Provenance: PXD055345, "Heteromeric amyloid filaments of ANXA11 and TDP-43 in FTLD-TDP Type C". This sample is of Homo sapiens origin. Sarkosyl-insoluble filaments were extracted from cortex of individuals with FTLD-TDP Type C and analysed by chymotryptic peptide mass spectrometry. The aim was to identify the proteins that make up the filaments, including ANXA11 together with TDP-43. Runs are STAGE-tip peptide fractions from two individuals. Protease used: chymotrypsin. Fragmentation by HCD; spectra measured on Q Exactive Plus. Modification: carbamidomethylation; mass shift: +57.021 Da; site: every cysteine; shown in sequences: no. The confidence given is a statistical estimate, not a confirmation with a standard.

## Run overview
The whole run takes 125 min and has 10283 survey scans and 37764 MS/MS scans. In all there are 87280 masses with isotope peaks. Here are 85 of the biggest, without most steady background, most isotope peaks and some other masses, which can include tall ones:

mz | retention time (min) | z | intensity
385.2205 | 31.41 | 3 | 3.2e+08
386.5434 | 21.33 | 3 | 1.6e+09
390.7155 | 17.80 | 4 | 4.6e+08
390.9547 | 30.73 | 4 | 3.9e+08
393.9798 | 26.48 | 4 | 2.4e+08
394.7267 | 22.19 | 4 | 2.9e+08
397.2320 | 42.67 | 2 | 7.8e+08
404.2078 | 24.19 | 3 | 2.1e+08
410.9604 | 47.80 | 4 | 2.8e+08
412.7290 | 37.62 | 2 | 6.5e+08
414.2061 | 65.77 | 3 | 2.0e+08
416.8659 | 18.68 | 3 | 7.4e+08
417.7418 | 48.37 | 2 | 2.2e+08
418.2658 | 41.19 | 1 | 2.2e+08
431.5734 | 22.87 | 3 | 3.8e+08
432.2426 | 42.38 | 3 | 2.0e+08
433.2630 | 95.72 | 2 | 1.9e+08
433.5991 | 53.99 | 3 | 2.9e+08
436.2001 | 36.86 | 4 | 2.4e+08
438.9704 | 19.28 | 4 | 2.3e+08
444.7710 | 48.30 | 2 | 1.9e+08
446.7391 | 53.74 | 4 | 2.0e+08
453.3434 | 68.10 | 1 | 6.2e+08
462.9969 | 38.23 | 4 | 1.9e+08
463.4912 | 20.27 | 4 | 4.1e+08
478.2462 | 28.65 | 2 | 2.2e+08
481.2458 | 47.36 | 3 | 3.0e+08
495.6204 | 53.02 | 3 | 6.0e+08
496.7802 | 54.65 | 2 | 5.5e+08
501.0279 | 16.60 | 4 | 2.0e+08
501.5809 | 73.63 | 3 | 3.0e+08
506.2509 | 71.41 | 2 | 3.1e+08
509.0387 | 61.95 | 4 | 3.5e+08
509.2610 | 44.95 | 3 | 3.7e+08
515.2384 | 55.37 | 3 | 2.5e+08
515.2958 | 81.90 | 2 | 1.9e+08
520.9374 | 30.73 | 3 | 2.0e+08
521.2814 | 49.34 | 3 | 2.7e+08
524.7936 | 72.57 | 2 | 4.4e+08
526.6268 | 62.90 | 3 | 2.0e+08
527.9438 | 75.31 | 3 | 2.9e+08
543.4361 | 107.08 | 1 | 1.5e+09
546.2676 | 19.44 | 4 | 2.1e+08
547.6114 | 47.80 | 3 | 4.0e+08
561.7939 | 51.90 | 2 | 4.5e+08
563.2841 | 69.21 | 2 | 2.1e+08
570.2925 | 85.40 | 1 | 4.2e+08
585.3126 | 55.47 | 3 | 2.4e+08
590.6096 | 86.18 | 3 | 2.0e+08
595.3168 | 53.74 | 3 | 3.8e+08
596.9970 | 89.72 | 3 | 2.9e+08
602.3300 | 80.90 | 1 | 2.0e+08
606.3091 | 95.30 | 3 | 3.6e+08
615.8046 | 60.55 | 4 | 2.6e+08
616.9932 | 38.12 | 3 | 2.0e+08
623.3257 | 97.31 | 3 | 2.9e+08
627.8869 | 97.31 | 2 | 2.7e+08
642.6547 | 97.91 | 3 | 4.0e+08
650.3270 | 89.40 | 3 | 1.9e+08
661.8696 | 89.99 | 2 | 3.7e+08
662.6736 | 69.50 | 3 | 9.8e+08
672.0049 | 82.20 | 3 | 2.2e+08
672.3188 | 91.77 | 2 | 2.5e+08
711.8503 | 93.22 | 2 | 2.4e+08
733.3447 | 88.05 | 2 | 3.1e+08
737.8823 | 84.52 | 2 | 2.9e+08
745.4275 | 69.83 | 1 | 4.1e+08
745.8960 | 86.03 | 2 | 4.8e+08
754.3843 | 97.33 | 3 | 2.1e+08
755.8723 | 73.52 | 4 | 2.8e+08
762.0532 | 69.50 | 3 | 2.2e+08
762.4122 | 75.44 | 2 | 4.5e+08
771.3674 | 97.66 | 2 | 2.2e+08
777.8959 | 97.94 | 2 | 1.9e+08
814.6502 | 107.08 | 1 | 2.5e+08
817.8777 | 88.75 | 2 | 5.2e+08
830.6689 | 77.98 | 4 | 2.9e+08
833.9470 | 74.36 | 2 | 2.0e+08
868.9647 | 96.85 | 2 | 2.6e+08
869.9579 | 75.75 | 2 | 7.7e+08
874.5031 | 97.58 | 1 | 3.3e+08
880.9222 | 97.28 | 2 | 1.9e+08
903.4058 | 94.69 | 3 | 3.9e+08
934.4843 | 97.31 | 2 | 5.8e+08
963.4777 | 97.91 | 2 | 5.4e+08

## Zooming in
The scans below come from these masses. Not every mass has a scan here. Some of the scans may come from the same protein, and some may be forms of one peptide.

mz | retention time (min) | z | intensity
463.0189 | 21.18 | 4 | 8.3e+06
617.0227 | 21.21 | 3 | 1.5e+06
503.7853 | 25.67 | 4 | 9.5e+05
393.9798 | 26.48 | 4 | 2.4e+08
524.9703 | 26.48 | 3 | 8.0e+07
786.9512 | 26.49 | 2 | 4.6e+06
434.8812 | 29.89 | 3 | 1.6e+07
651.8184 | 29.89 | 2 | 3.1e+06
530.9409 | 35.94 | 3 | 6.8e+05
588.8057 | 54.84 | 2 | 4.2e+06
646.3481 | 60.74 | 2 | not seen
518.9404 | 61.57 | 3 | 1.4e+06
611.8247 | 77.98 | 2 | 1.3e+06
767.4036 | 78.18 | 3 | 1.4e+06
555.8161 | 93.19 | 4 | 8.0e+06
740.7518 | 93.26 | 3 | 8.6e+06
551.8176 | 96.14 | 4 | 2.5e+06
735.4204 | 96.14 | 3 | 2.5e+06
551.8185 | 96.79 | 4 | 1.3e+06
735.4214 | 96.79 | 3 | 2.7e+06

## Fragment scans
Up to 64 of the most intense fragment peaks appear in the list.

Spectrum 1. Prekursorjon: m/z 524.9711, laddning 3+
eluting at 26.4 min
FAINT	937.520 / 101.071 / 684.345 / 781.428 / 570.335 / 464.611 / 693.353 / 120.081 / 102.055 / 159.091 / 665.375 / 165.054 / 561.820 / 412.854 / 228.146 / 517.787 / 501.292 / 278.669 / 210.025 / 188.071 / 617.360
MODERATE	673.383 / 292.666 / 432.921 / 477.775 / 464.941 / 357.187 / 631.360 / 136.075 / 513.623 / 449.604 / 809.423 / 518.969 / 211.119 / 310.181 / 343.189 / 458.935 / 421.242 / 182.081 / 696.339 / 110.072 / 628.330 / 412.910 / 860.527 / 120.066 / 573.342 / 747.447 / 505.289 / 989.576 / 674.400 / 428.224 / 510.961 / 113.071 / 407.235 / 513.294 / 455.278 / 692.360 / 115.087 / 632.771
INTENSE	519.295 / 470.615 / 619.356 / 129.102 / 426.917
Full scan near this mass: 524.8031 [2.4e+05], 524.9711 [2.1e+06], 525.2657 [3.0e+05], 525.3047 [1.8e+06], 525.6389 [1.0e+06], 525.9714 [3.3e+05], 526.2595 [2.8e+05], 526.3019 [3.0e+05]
Matched peaks: y1 182.081 | y5 619.356 | y5²⁺ 310.181 | y6 747.447 | y7 860.527 | y8 989.576 | y9²⁺ 573.342 | y11²⁺ 673.383 | y12³⁺ 501.292 | b2 228.146 | b4 428.224 | b5²⁺ 292.666 | b6²⁺ 357.187 | b8²⁺ 477.775 | b10²⁺ 561.820 | b2-NH3 211.119 | b6-NH3 696.339 | b7-NH3 809.423 | b8-NH3 937.520 | b9-NH3²⁺ 517.787 | b11-NH3²⁺ 631.360 | p-H2O³⁺ 518.969 | p-NH3³⁺ 519.295 | immonium E 102.055 | immonium Y 136.075
Rank 1: ARAERELKPARIY
Confidence in the match: 99%
Not ruled out: none

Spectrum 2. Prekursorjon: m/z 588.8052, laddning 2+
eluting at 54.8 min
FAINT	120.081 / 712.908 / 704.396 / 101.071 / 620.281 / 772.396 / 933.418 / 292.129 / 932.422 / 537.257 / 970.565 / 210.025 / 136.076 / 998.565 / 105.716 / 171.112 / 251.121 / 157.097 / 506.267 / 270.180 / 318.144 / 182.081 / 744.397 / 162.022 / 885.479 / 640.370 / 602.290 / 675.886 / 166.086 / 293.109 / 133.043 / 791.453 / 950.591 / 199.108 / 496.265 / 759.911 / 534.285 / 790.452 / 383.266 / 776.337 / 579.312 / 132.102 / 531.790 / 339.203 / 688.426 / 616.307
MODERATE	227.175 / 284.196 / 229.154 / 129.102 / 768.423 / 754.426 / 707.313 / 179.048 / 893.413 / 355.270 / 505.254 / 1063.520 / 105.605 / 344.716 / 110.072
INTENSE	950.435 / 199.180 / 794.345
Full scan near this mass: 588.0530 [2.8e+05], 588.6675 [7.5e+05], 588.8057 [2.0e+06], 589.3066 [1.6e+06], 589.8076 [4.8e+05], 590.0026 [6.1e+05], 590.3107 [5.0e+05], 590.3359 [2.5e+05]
Matched peaks: y1 179.048 | y2 292.129 | y4 505.254 | y5 620.281 | y6 707.313 | y7 794.345 | y8 893.413 | y9 950.435 | y10 1063.520 | b2 227.175 | b3 284.196 | b4 383.266 | b9 885.479 | b10 998.565 | y7-H2O 776.337 | y9-H2O 932.422 | a2 199.180 | a4 355.270 | a10 970.565 | int(GV-CO) 129.102 | int(GV) 157.097 | int(IG) 171.112 | int(IGV) 270.180 | immonium C(cam) 133.043 | y9-H2O 13C 933.418
Rank 1: LIGVSSDRGLC
Confidence in the match: 99%
Not ruled out: none

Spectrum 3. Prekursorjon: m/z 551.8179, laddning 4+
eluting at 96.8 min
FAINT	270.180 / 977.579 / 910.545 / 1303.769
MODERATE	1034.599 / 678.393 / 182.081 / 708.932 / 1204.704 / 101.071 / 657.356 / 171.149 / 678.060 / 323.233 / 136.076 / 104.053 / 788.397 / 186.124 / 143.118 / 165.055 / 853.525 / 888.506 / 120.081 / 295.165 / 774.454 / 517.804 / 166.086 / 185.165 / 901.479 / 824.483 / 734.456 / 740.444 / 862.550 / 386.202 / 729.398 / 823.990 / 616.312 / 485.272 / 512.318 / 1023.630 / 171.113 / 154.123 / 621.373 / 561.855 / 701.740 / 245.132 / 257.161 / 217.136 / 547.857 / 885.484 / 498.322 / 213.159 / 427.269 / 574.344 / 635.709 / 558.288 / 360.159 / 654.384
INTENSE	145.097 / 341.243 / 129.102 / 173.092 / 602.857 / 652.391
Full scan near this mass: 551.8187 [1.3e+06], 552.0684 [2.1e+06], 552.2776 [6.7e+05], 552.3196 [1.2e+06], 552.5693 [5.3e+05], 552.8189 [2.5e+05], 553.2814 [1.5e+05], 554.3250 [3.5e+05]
Matched peaks: y1 182.081 | y2 295.165 | y5 621.373 | y6 734.456 | y7 862.550 | y8 977.579 | y9 1034.599 | y9²⁺ 517.804 | y10²⁺ 574.344 | y11 1204.704 | y11²⁺ 602.857 | y12 1303.769 | y12²⁺ 652.391 | y13²⁺ 708.932 | y14²⁺ 774.454 | y15²⁺ 823.990 | y16²⁺ 888.506 | y18³⁺ 654.384 | y19³⁺ 678.060 | y20³⁺ 701.740 | b2 173.092 | b6 558.288 | b7 657.356 | b8 788.397 | b9 901.479 | a2 145.097 | int(GI-CO) 143.118 | int(GI) 171.113 | int(LV-CO) 185.165 | int(GK) 186.124 | int(LV) 213.159 | int(ML-CO) 217.136 | int(ML) 245.132 | int(AGK) 257.161 | int(LVG) 270.180 | int(EVM) 360.159 | int(AGKE) 386.202 | immonium M 104.053 | immonium Y 136.076 | y19³⁺ 13C 678.393
Rank 1: TAAGKEVMLVGIGDKIRGILY
Confidence in the match: 99%
Not ruled out: none

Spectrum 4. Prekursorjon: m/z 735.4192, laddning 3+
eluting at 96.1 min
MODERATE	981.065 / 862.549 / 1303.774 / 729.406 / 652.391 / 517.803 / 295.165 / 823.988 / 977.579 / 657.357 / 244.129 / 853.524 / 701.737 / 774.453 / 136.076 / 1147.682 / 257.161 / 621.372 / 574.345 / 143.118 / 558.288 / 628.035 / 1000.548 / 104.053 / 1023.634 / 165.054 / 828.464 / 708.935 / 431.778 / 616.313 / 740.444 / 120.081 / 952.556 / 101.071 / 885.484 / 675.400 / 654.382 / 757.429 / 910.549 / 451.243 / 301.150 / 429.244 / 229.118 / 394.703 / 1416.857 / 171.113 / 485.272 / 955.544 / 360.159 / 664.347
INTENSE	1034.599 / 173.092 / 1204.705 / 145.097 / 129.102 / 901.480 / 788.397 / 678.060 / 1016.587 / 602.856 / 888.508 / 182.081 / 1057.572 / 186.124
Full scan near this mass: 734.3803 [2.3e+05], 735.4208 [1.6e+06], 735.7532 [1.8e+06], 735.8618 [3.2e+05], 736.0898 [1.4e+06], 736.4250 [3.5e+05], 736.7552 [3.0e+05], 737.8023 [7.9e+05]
Same neutral mass as scan 3, in a different charge state. Recurring here: that scan's y12²⁺, y13²⁺, y14²⁺, y15²⁺, y16²⁺, y18³⁺, y19³⁺ and y20³⁺.
Matched peaks: y1 182.081 | y2 295.165 | y5 621.372 | y7 862.549 | y7²⁺ 431.778 | y8 977.579 | y9 1034.599 | y9²⁺ 517.803 | y10 1147.682 | y10²⁺ 574.345 | y11 1204.705 | y11²⁺ 602.856 | y12 1303.774 | y12²⁺ 652.391 | y13 1416.857 | y13²⁺ 708.935 | y14²⁺ 774.453 | y15²⁺ 823.988 | y16²⁺ 888.508 | y17²⁺ 952.556 | y18²⁺ 981.065 | y18³⁺ 654.382 | y19²⁺ 1016.587 | y19³⁺ 678.060 | y20³⁺ 701.737 | b2 173.092 | b3 244.129 | b4 301.150 | b5 429.244 | b6 558.288 | b7 657.357 | b8 788.397 | b8²⁺ 394.703 | b9 901.480 | b9²⁺ 451.243 | b10 1000.548 | b11 1057.572 | b19²⁺ 955.544 | a2 145.097 | int(GI-CO) 143.118 | int(GI) 171.113 | int(GK) 186.124 | int(EV) 229.118 | int(AGK) 257.161 | int(EVM) 360.159 | immonium M 104.053 | immonium Y 136.076
Rank 1: TAAGKEVMLVGIGDKIRGILY
Confidence in the match: 99%
Not ruled out: none

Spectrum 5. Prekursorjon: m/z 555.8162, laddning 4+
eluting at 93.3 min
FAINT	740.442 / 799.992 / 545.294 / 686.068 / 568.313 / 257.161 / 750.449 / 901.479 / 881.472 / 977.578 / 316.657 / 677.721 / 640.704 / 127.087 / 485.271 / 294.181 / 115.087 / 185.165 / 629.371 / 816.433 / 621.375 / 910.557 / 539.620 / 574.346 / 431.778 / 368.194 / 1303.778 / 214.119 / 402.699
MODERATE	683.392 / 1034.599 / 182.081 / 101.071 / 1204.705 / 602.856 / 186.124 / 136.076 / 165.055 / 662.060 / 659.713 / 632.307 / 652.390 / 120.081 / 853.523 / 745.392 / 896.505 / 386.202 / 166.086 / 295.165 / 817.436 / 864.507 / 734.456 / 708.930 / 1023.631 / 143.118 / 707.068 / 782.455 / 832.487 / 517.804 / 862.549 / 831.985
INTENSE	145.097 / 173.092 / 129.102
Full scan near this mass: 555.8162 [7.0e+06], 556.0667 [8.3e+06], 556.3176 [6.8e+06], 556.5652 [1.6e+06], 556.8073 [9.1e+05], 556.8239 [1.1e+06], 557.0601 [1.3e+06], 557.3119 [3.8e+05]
Against scan 3, the neutral mass is about 15.99 Da heavier. The peaks in common include that scan's y9, y9²⁺, y10²⁺, y11, y11²⁺, y12, y12²⁺ and y13²⁺. Moved by the same mass, divided by the ion's charge: that scan's y14²⁺ to 782.455, y15²⁺ to 831.985, y16²⁺ to 896.505, y18³⁺ to 659.713, y19³⁺ to 683.392.
Matched peaks: y1 182.081 | y2 295.165 | y5 621.375 | y6 734.456 | y7 862.549 | y7²⁺ 431.778 | y8 977.578 | y9 1034.599 | y9²⁺ 517.804 | y10²⁺ 574.346 | y11 1204.705 | y11²⁺ 602.856 | y12 1303.778 | y12²⁺ 652.390 | y13²⁺ 708.930 | y14²⁺ 782.455 | y15²⁺ 831.985 | y16²⁺ 896.505 | y17³⁺ 640.704 | y18³⁺ 659.713 | y19³⁺ 683.392 | y20³⁺ 707.068 | b2 173.092 | b8²⁺ 402.699 | y14-CH4SO²⁺ 750.449 | y16-CH4SO²⁺ 864.507 | a2 145.097 | int(GK) 186.124 | int(AGK) 257.161 | int(AGKE) 386.202 | immonium Y 136.076 | y15²⁺ 13C 832.487
Rank 1: TAAGKEVM(ox)LVGIGDKIRGILY
Confidence in the match: 99%
Not ruled out: none

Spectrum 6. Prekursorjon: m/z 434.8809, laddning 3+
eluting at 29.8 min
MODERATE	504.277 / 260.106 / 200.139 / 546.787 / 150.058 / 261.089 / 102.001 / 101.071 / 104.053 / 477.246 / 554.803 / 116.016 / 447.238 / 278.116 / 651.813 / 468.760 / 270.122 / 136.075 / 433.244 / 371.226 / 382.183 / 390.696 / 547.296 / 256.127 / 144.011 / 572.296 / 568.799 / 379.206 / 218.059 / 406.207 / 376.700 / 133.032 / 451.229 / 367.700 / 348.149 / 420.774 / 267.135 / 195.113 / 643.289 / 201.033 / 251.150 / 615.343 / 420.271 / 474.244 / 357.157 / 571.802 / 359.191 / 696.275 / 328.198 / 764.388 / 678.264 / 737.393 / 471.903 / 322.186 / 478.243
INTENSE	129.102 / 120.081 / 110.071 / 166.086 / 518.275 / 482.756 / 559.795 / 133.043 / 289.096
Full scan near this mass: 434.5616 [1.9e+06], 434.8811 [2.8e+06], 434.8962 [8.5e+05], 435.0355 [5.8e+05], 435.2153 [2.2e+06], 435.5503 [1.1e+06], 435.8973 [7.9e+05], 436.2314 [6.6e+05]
Matched peaks: y1 150.058 | y2 278.116 | y3 406.207 | y4 477.246 | y7 764.388 | y8²⁺ 451.229 | y11²⁺ 571.802 | b2 218.059 | b3 289.096 | b5²⁺ 270.122 | b7²⁺ 357.157 | y2-H2O 260.106 | y2-NH3 261.089 | b7-H2O²⁺ 348.149 | a1 133.043 | p²⁺ 651.813 | int(AIH) 322.186 | int(AKQ) 328.198 | int(SSIA) 359.191 | int(GAIH) 379.206 | immonium Q 101.071 | immonium M 104.053 | immonium H 110.071
Rank 1: CGAIHSSIAKQM
Confidence in the match: 99%
Not ruled out: none

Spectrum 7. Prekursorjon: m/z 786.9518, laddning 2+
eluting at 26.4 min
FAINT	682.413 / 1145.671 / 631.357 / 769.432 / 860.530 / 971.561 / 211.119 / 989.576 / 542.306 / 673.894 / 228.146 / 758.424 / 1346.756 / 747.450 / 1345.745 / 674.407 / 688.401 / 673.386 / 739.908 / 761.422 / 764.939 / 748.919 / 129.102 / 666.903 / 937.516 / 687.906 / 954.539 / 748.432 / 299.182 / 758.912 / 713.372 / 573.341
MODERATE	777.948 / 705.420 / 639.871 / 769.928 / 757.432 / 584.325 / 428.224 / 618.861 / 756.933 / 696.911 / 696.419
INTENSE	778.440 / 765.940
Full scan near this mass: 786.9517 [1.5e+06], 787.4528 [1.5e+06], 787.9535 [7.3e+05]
The same neutral mass as scan 1, at another charge and at about the same time. Recurring here: scan 1's b2, b4, y6, y7, y8, y9²⁺ and y11²⁺.
Matched peaks: y6 747.450 | y7 860.530 | y8 989.576 | y9 1145.671 | y9²⁺ 573.341 | y11 1345.745 | y11²⁺ 673.386 | b2 228.146 | b3 299.182 | b4 428.224 | b5 584.325 | b6 713.372 | b8 954.539 | b11²⁺ 639.871 | b12²⁺ 696.419 | y8-H2O 971.561 | b2-NH3 211.119 | b8-NH3 937.516 | b11-NH3²⁺ 631.357 | b12-NH3²⁺ 687.906 | p-H2O²⁺ 777.948 | p-NH3²⁺ 778.440 | y11²⁺ 13C 673.894 | y11 13C 1346.756
Rank 1: ARAERELKPARIY
Confidence in the match: 99%
Not ruled out: none

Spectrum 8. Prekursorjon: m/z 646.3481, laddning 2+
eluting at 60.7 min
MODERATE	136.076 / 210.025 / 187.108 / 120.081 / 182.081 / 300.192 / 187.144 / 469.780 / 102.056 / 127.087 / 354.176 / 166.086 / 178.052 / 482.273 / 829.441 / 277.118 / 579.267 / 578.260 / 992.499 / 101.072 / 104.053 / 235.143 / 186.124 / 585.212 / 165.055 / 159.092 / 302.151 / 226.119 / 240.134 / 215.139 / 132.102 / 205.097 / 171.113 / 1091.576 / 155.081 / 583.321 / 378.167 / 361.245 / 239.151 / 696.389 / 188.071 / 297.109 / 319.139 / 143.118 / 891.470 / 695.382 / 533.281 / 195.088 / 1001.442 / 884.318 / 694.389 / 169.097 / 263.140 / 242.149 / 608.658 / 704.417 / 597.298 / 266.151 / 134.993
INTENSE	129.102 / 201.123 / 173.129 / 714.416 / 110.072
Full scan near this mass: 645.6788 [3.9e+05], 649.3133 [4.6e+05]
Matched peaks: y1 132.102 | y3 361.245 | y6 714.416 | y7 829.441 | y8 992.499 | y9 1091.576 | b2 201.123 | b3 300.192 | y2-H2O 215.139 | a2 173.129 | int(PQQ) 354.176 | int(VYD) 378.167 | int(PQQK) 482.273 | int(PQQKT) 583.321 | immonium Q 101.072 | immonium Y 136.076
Rank 1: SLVYDPQQKTL
Confidence in the match: 99%
Not ruled out: none

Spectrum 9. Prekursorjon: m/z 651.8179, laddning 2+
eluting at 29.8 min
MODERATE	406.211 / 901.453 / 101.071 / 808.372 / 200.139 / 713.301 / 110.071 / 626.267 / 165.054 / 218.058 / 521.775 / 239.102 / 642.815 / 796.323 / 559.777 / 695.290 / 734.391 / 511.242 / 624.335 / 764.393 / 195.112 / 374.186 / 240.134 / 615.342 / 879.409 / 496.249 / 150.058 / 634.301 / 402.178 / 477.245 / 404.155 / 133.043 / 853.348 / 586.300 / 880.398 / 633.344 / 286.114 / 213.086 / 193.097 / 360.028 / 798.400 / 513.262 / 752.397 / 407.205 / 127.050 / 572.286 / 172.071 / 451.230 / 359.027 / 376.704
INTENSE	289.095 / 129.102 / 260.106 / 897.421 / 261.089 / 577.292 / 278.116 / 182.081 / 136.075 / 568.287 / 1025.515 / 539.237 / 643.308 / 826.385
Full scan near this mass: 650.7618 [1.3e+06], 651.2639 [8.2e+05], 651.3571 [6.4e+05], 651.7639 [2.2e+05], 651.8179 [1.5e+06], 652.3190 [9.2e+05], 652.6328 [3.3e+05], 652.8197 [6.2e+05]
The same neutral mass as scan 6, in a different charge state and at about the same time. The peaks in common include scan 6's b2, b3, y1, y2, y3, y4, y7 and y8²⁺.
Matched peaks: y1 150.058 | y2 278.116 | y3 406.211 | y4 477.245 | y7 764.393 | y8 901.453 | y8²⁺ 451.230 | b2 218.058 | b3 289.095 | b4 402.178 | b5 539.237 | b6 626.267 | b7 713.301 | b8 826.385 | b9 897.421 | b10 1025.515 | b10²⁺ 513.262 | b11²⁺ 577.292 | y2-H2O 260.106 | y2-NH3 261.089 | y7-NH3²⁺ 374.186 | b7-H2O 695.290 | b8-H2O 808.372 | b9-H2O 879.409 | b11-H2O²⁺ 568.287 | a1 133.043 | a5 511.242 | p-H2O²⁺ 642.815 | p-NH3²⁺ 643.308 | int(AK) 200.139 | immonium Q 101.071 | immonium H 110.071
Rank 1: CGAIHSSIAKQM
Confidence in the match: 99%
Not ruled out: none

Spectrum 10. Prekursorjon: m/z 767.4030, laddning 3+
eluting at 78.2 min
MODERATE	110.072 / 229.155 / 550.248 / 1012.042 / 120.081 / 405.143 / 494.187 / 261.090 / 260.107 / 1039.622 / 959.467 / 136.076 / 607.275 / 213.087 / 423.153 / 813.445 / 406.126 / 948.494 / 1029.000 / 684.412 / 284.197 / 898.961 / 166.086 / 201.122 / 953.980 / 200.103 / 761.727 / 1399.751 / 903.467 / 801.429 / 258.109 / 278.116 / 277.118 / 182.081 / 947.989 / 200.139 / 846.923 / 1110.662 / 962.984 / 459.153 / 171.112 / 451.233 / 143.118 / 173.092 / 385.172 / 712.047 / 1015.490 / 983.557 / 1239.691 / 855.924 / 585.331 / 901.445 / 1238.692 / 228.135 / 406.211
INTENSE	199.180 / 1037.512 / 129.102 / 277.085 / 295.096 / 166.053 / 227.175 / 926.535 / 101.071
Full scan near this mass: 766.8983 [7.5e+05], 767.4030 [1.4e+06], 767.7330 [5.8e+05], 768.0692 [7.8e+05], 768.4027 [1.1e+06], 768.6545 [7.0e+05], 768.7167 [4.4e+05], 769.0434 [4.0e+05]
Compared with scan 9, the neutral mass is about 997.57 Da heavier. The peaks in common include that scan's y2, y3, y8 and y8²⁺. Shifted by that mass, divided by the ion's charge: that scan's b4 to 1399.751 (b14 here), b10²⁺ to 1012.042 (b20²⁺ here).
Matched peaks: y2 278.116 | y3 406.211 | y8 901.445 | y8²⁺ 451.233 | y18²⁺ 959.467 | y20²⁺ 1037.512 | b2 227.175 | b3 284.197 | b14 1399.751 | b17²⁺ 855.924 | b19²⁺ 947.989 | b20²⁺ 1012.042 | y2-H2O 260.107 | y2-NH3 261.090 | y20-NH3²⁺ 1029.000 | b17-H2O²⁺ 846.923 | b18-H2O²⁺ 903.467 | a2 199.180 | p-NH3³⁺ 761.727 | immonium Q 101.071 | immonium H 110.072 | b19²⁺ 13C 948.494
Rank 1: LIGVSSDRGLCGAIHSSIAKQM
Confidence in the match: 90%
Not ruled out: none

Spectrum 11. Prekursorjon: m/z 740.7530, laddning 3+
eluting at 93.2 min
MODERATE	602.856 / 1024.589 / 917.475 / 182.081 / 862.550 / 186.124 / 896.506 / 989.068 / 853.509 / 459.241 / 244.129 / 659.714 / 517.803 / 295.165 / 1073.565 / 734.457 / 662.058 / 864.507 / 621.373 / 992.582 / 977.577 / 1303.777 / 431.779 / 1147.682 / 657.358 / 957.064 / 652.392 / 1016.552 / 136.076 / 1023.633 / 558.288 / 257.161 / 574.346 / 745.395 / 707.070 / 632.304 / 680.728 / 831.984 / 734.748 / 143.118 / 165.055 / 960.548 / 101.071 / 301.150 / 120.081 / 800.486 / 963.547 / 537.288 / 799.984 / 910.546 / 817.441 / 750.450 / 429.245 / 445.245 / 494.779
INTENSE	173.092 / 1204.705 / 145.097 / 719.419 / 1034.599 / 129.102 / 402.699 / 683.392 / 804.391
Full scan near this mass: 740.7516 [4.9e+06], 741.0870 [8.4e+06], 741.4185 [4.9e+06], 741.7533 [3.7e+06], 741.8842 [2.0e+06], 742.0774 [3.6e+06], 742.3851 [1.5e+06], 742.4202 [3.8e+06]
The same neutral mass as scan 5, in a different charge state and at about the same time. The peaks in common include that scan's y11²⁺, y12, y12²⁺, y15²⁺, y16²⁺, y18³⁺, y19³⁺ and y20³⁺.
Matched peaks: y1 182.081 | y2 295.165 | y5 621.373 | y6 734.457 | y7 862.550 | y7²⁺ 431.779 | y8 977.577 | y9 1034.599 | y9²⁺ 517.803 | y10 1147.682 | y10²⁺ 574.346 | y11 1204.705 | y11²⁺ 602.856 | y12 1303.777 | y12²⁺ 652.392 | y15²⁺ 831.984 | y16²⁺ 896.506 | y17²⁺ 960.548 | y18²⁺ 989.068 | y18³⁺ 659.714 | y19²⁺ 1024.589 | y19³⁺ 683.392 | y20³⁺ 707.070 | b2 173.092 | b3 244.129 | b4 301.150 | b5 429.245 | b6 558.288 | b7 657.358 | b8 804.391 | b8²⁺ 402.699 | b9 917.475 | b9²⁺ 459.241 | b10 1016.552 | b11 1073.565 | b11²⁺ 537.288 | b19²⁺ 963.547 | y15-CH4SO²⁺ 799.984 | y16-CH4SO²⁺ 864.507 | y18-CH4SO²⁺ 957.064 | y19-CH4SO²⁺ 992.582 | a2 145.097 | p-CH4SO³⁺ 719.419 | p-H2O³⁺ 734.748 | int(GK) 186.124 | int(AGK) 257.161 | immonium Y 136.076 | y15-CH4SO²⁺ 13C 800.486
Rank 1: TAAGKEVM(ox)LVGIGDKIRGILY
Confidence in the match: 99%
Not ruled out: none

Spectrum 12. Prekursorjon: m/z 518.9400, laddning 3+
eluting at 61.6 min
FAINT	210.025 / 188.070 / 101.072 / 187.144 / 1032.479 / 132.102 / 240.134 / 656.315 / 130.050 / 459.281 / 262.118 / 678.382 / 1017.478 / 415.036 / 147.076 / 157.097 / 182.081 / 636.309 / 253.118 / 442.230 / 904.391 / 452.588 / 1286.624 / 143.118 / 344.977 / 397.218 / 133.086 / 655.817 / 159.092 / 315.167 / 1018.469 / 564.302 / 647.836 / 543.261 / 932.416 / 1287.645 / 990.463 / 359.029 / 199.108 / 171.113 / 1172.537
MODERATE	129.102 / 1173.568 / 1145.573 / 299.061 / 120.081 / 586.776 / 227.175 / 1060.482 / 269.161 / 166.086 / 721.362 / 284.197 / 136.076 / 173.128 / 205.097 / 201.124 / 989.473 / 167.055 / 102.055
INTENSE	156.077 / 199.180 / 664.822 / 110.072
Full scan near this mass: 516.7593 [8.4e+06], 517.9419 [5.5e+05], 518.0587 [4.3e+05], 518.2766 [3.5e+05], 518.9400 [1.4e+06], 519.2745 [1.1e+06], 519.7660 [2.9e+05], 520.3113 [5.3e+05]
Relative to scan 2, this peptide measures about 378.20 Da heavier. Shared peaks include that scan's b2 and b3. Shifted by that mass: that scan's y7 to 1172.537 (y11 here).
Matched peaks: y1 156.077 | y2 269.161 | y4 397.218 | y8²⁺ 442.230 | y10²⁺ 543.261 | y11 1172.537 | y11²⁺ 586.776 | y12²⁺ 636.309 | y13²⁺ 664.822 | y14²⁺ 721.362 | b2 227.175 | b3 284.197 | y13-H2O²⁺ 655.817 | y13-NH3²⁺ 656.315 | a2 199.180 | int(GV-CO) 129.102 | int(IG-CO) 143.118 | int(GV) 157.097 | int(IG) 171.113 | immonium H 110.072
Rank 1: LIGVSSDRGLCGAIH
Confidence in the match: 99%
Not ruled out: none

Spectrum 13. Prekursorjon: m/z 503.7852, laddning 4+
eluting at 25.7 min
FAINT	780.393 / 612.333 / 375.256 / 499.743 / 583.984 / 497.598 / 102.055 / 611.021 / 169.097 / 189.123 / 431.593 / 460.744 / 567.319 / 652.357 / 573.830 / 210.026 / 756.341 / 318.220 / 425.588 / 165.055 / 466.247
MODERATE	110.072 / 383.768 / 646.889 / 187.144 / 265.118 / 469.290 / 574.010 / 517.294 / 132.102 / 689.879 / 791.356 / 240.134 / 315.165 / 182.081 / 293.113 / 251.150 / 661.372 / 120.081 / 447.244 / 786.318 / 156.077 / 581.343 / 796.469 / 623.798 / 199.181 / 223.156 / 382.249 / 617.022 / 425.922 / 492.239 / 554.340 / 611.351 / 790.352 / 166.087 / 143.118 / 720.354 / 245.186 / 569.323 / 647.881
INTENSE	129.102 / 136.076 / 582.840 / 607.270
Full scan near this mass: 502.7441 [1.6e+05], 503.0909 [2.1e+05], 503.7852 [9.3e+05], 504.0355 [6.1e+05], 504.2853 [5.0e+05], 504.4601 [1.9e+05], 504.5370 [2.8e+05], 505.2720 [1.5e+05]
Matched peaks: y1 132.102 | y2 245.186 | y3 382.249 | y6²⁺ 383.768 | y10²⁺ 582.840 | y11²⁺ 646.889 | y11³⁺ 431.593 | y12³⁺ 469.290 | y14²⁺ 796.469 | y15³⁺ 574.010 | y16³⁺ 617.022 | b2 293.113 | b4 492.239 | b5 607.270 | b6 720.354 | b11²⁺ 623.798 | y6-NH3²⁺ 375.256 | y10-H2O²⁺ 573.830 | a2 265.118 | int(HL-CO) 223.156 | int(HL) 251.150 | int(KAD) 315.165 | immonium E 102.055 | immonium H 110.072 | immonium Y 136.076
Rank 1: YEKADIKGPEDKKKHLL
Confidence in the match: 99%
Not ruled out: none

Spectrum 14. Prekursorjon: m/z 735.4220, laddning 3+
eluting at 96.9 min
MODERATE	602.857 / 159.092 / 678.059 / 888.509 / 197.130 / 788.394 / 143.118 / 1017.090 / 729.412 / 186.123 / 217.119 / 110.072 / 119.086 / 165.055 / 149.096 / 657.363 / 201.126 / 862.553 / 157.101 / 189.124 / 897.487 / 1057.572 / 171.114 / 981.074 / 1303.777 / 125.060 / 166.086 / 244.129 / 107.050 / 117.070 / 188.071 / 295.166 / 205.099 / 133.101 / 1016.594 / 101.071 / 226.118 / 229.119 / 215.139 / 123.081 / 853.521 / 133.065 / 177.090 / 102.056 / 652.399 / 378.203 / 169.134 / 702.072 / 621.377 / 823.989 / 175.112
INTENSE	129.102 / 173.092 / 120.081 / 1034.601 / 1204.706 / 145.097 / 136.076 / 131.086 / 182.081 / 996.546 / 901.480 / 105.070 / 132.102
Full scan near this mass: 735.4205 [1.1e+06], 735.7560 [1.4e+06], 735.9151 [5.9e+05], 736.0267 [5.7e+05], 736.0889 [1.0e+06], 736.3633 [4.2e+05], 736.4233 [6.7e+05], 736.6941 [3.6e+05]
Same neutral mass as scan 3, in a different charge state and at about the same time. Recurring here: that scan's y9, y11, y11²⁺, y12, y12²⁺, y15²⁺, y16²⁺ and y19³⁺.
Matched peaks: y1 182.081 | y2 295.166 | y5 621.377 | y7 862.553 | y9 1034.601 | y11 1204.706 | y11²⁺ 602.857 | y12 1303.777 | y12²⁺ 652.399 | y15²⁺ 823.989 | y16²⁺ 888.509 | y18²⁺ 981.074 | y19²⁺ 1016.594 | y19³⁺ 678.059 | b2 173.092 | b3 244.129 | b7 657.363 | b8 788.394 | b9 901.480 | b11 1057.572 | b3-H2O 226.118 | a2 145.097 | p-H2O³⁺ 729.412 | int(GI-CO) 143.118 | int(GI) 171.114 | int(GK) 186.123 | int(EV-CO) 201.126 | int(EV) 229.119 | immonium E 102.056 | immonium Y 136.076 | y19²⁺ 13C 1017.090
Rank 1: TAAGKEVMLVGIGDKIRGILY
Confidence in the match: 99%
Not ruled out: none

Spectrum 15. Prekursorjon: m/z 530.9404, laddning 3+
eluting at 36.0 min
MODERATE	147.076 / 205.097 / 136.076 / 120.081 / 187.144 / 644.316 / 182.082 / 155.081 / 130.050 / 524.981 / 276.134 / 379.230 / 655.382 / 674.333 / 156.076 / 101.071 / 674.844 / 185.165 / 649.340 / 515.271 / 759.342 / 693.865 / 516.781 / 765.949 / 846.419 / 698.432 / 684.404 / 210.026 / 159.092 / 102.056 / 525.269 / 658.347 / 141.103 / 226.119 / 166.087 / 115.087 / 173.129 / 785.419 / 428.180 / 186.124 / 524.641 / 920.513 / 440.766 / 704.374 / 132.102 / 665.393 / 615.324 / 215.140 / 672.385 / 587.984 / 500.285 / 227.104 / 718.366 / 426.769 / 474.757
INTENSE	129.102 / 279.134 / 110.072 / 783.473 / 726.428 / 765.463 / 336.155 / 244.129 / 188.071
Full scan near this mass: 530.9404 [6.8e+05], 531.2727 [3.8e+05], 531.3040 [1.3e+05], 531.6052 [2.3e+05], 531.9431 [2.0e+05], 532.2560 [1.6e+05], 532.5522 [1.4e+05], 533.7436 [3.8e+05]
Matched peaks: y1 205.097 | y2 276.134 | y6 704.374 | b4 515.271 | b5 644.316 | b6 759.342 | b11²⁺ 658.347 | b12²⁺ 693.865 | b11-H2O²⁺ 649.340 | p-NH3³⁺ 525.269 | immonium E 102.056 | immonium W 159.092
Rank 1: RCVVEDKNSKVAW
Confidence in the match: 90%
Not ruled out: none

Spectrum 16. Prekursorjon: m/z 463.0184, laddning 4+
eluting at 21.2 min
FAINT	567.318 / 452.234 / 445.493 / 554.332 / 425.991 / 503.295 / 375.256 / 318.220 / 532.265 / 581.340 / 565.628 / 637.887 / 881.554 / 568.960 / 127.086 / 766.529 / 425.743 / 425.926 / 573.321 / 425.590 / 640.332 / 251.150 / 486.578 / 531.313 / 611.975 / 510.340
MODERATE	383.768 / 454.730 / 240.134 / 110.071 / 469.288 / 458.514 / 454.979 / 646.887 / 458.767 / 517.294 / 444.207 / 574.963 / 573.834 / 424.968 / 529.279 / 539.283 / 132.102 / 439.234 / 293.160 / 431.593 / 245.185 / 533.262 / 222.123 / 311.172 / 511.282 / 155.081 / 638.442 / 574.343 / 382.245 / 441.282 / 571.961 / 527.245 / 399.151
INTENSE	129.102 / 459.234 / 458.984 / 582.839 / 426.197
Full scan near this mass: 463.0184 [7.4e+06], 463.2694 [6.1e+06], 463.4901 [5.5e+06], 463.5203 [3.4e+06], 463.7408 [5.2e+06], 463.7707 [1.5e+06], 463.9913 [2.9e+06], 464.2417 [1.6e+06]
Against scan 13, this peptide measures about 163.07 Da lighter. The peaks in common include that scan's y1, y2, y3, y6²⁺, y10²⁺, y11²⁺, y11³⁺ and y12³⁺. Moved by the same mass: scan 13's b5 to 444.207 (b4 here).
Matched peaks: y1 132.102 | y2 245.185 | y3 382.245 | y4 510.340 | y6 766.529 | y6²⁺ 383.768 | y7 881.554 | y7²⁺ 441.282 | y9²⁺ 554.332 | y10²⁺ 582.839 | y11²⁺ 646.887 | y11³⁺ 431.593 | y12³⁺ 469.288 | y14³⁺ 531.313 | b4 444.207 | b15³⁺ 573.321 | y6-NH3²⁺ 375.256 | y10-H2O²⁺ 573.834 | y11-H2O²⁺ 637.887 | b2-H2O 240.134 | b3-H2O 311.172 | b4-H2O 426.197 | b5-H2O 539.283 | b10-H2O²⁺ 533.262 | p-H2O⁴⁺ 458.514 | p-NH3⁴⁺ 458.767 | int(GP-CO) 127.086 | int(GP) 155.081 | int(HL) 251.150 | int(GPED) 399.151 | immonium H 110.071
Rank 1: EKADIKGPEDKKKHLL
Confidence in the match: 99%
Not ruled out: none

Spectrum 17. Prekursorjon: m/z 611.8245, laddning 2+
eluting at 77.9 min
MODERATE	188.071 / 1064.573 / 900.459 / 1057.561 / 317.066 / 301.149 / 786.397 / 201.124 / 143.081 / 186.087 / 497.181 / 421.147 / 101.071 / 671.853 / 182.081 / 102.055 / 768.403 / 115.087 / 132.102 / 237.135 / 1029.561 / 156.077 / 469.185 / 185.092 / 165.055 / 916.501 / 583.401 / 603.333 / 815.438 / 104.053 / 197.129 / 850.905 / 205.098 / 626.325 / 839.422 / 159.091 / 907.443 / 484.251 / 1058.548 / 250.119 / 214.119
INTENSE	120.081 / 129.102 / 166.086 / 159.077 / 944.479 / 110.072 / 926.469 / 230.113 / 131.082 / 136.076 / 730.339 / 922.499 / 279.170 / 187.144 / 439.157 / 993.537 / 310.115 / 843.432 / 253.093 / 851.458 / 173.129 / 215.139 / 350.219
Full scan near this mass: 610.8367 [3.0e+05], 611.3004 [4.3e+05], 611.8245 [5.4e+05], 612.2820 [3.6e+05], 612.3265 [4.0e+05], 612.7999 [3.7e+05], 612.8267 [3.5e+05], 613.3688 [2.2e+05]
Matched peaks: y1 166.086 | y2 279.170 | y7 851.458 | y8 922.499 | y9 993.537 | y10 1064.573 | b2 159.077 | b3 230.113 | b4 301.149 | b9 843.432 | b10 944.479 | b11 1057.561 | b10-H2O 926.469 | a2 131.082 | a9 815.438 | a11 1029.561 | int(AA-CO) 115.087 | int(AA) 143.081 | int(IT-CO) 187.144 | int(IT-H2O) 197.129 | int(AAA) 214.119 | int(IT) 215.139 | immonium F 120.081
Rank 1: SAAAASRDITLF
Confidence in the match: 99%
Not ruled out: none

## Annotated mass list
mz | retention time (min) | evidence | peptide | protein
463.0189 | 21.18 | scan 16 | EKADIKGPEDKKKHLL | ATP5F1C
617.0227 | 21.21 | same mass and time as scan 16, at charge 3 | EKADIKGPEDKKKHLL | ATP5F1C
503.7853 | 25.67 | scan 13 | YEKADIKGPEDKKKHLL | ATP5F1C
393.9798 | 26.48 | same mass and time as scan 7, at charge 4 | ARAERELKPARIY | ATP5F1C
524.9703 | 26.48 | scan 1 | ARAERELKPARIY | ATP5F1C
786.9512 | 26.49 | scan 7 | ARAERELKPARIY | ATP5F1C
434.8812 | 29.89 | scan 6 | CGAIHSSIAKQM | ATP5F1C
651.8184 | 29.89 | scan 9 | CGAIHSSIAKQM | ATP5F1C
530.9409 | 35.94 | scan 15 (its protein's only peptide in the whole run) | RCVVEDKNSKVAW | LSAMP (rests on one peptide)
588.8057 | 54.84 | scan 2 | LIGVSSDRGLC | ATP5F1C
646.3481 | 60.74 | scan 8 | SLVYDPQQKTL | MTA1
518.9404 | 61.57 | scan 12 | LIGVSSDRGLCGAIH | ATP5F1C
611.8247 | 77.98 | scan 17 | SAAAASRDITLF | MTA1 (or a close relative)
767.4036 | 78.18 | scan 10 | LIGVSSDRGLCGAIHSSIAKQM | ATP5F1C
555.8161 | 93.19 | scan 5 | TAAGKEVM(ox)LVGIGDKIRGILY | ATP5F1C
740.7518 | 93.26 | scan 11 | TAAGKEVM(ox)LVGIGDKIRGILY | ATP5F1C
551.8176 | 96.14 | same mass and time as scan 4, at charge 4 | TAAGKEVMLVGIGDKIRGILY | ATP5F1C
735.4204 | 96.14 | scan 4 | TAAGKEVMLVGIGDKIRGILY | ATP5F1C
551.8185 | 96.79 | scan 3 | TAAGKEVMLVGIGDKIRGILY | ATP5F1C
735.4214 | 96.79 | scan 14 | TAAGKEVMLVGIGDKIRGILY | ATP5F1C

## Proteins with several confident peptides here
- Scans 1, 2, 3, 4, 5, 6, 7, 9, 10, 11, 12, 13, 14 and 16: 8 peptides of ATP synthase F(1) complex subunit gamma, mitochondrial (ATP5F1C, P36542). These scans cover residues 57-69, 77-114 and 122-142 of its 298 residues.
- Scans 8 and 17: 2 peptides of Metastasis-associated protein MTA1 (MTA1, Q13330). These scans cover residues 150-160 and 241-252 of its 715 residues. 1 of the peptides could also come from a close relative.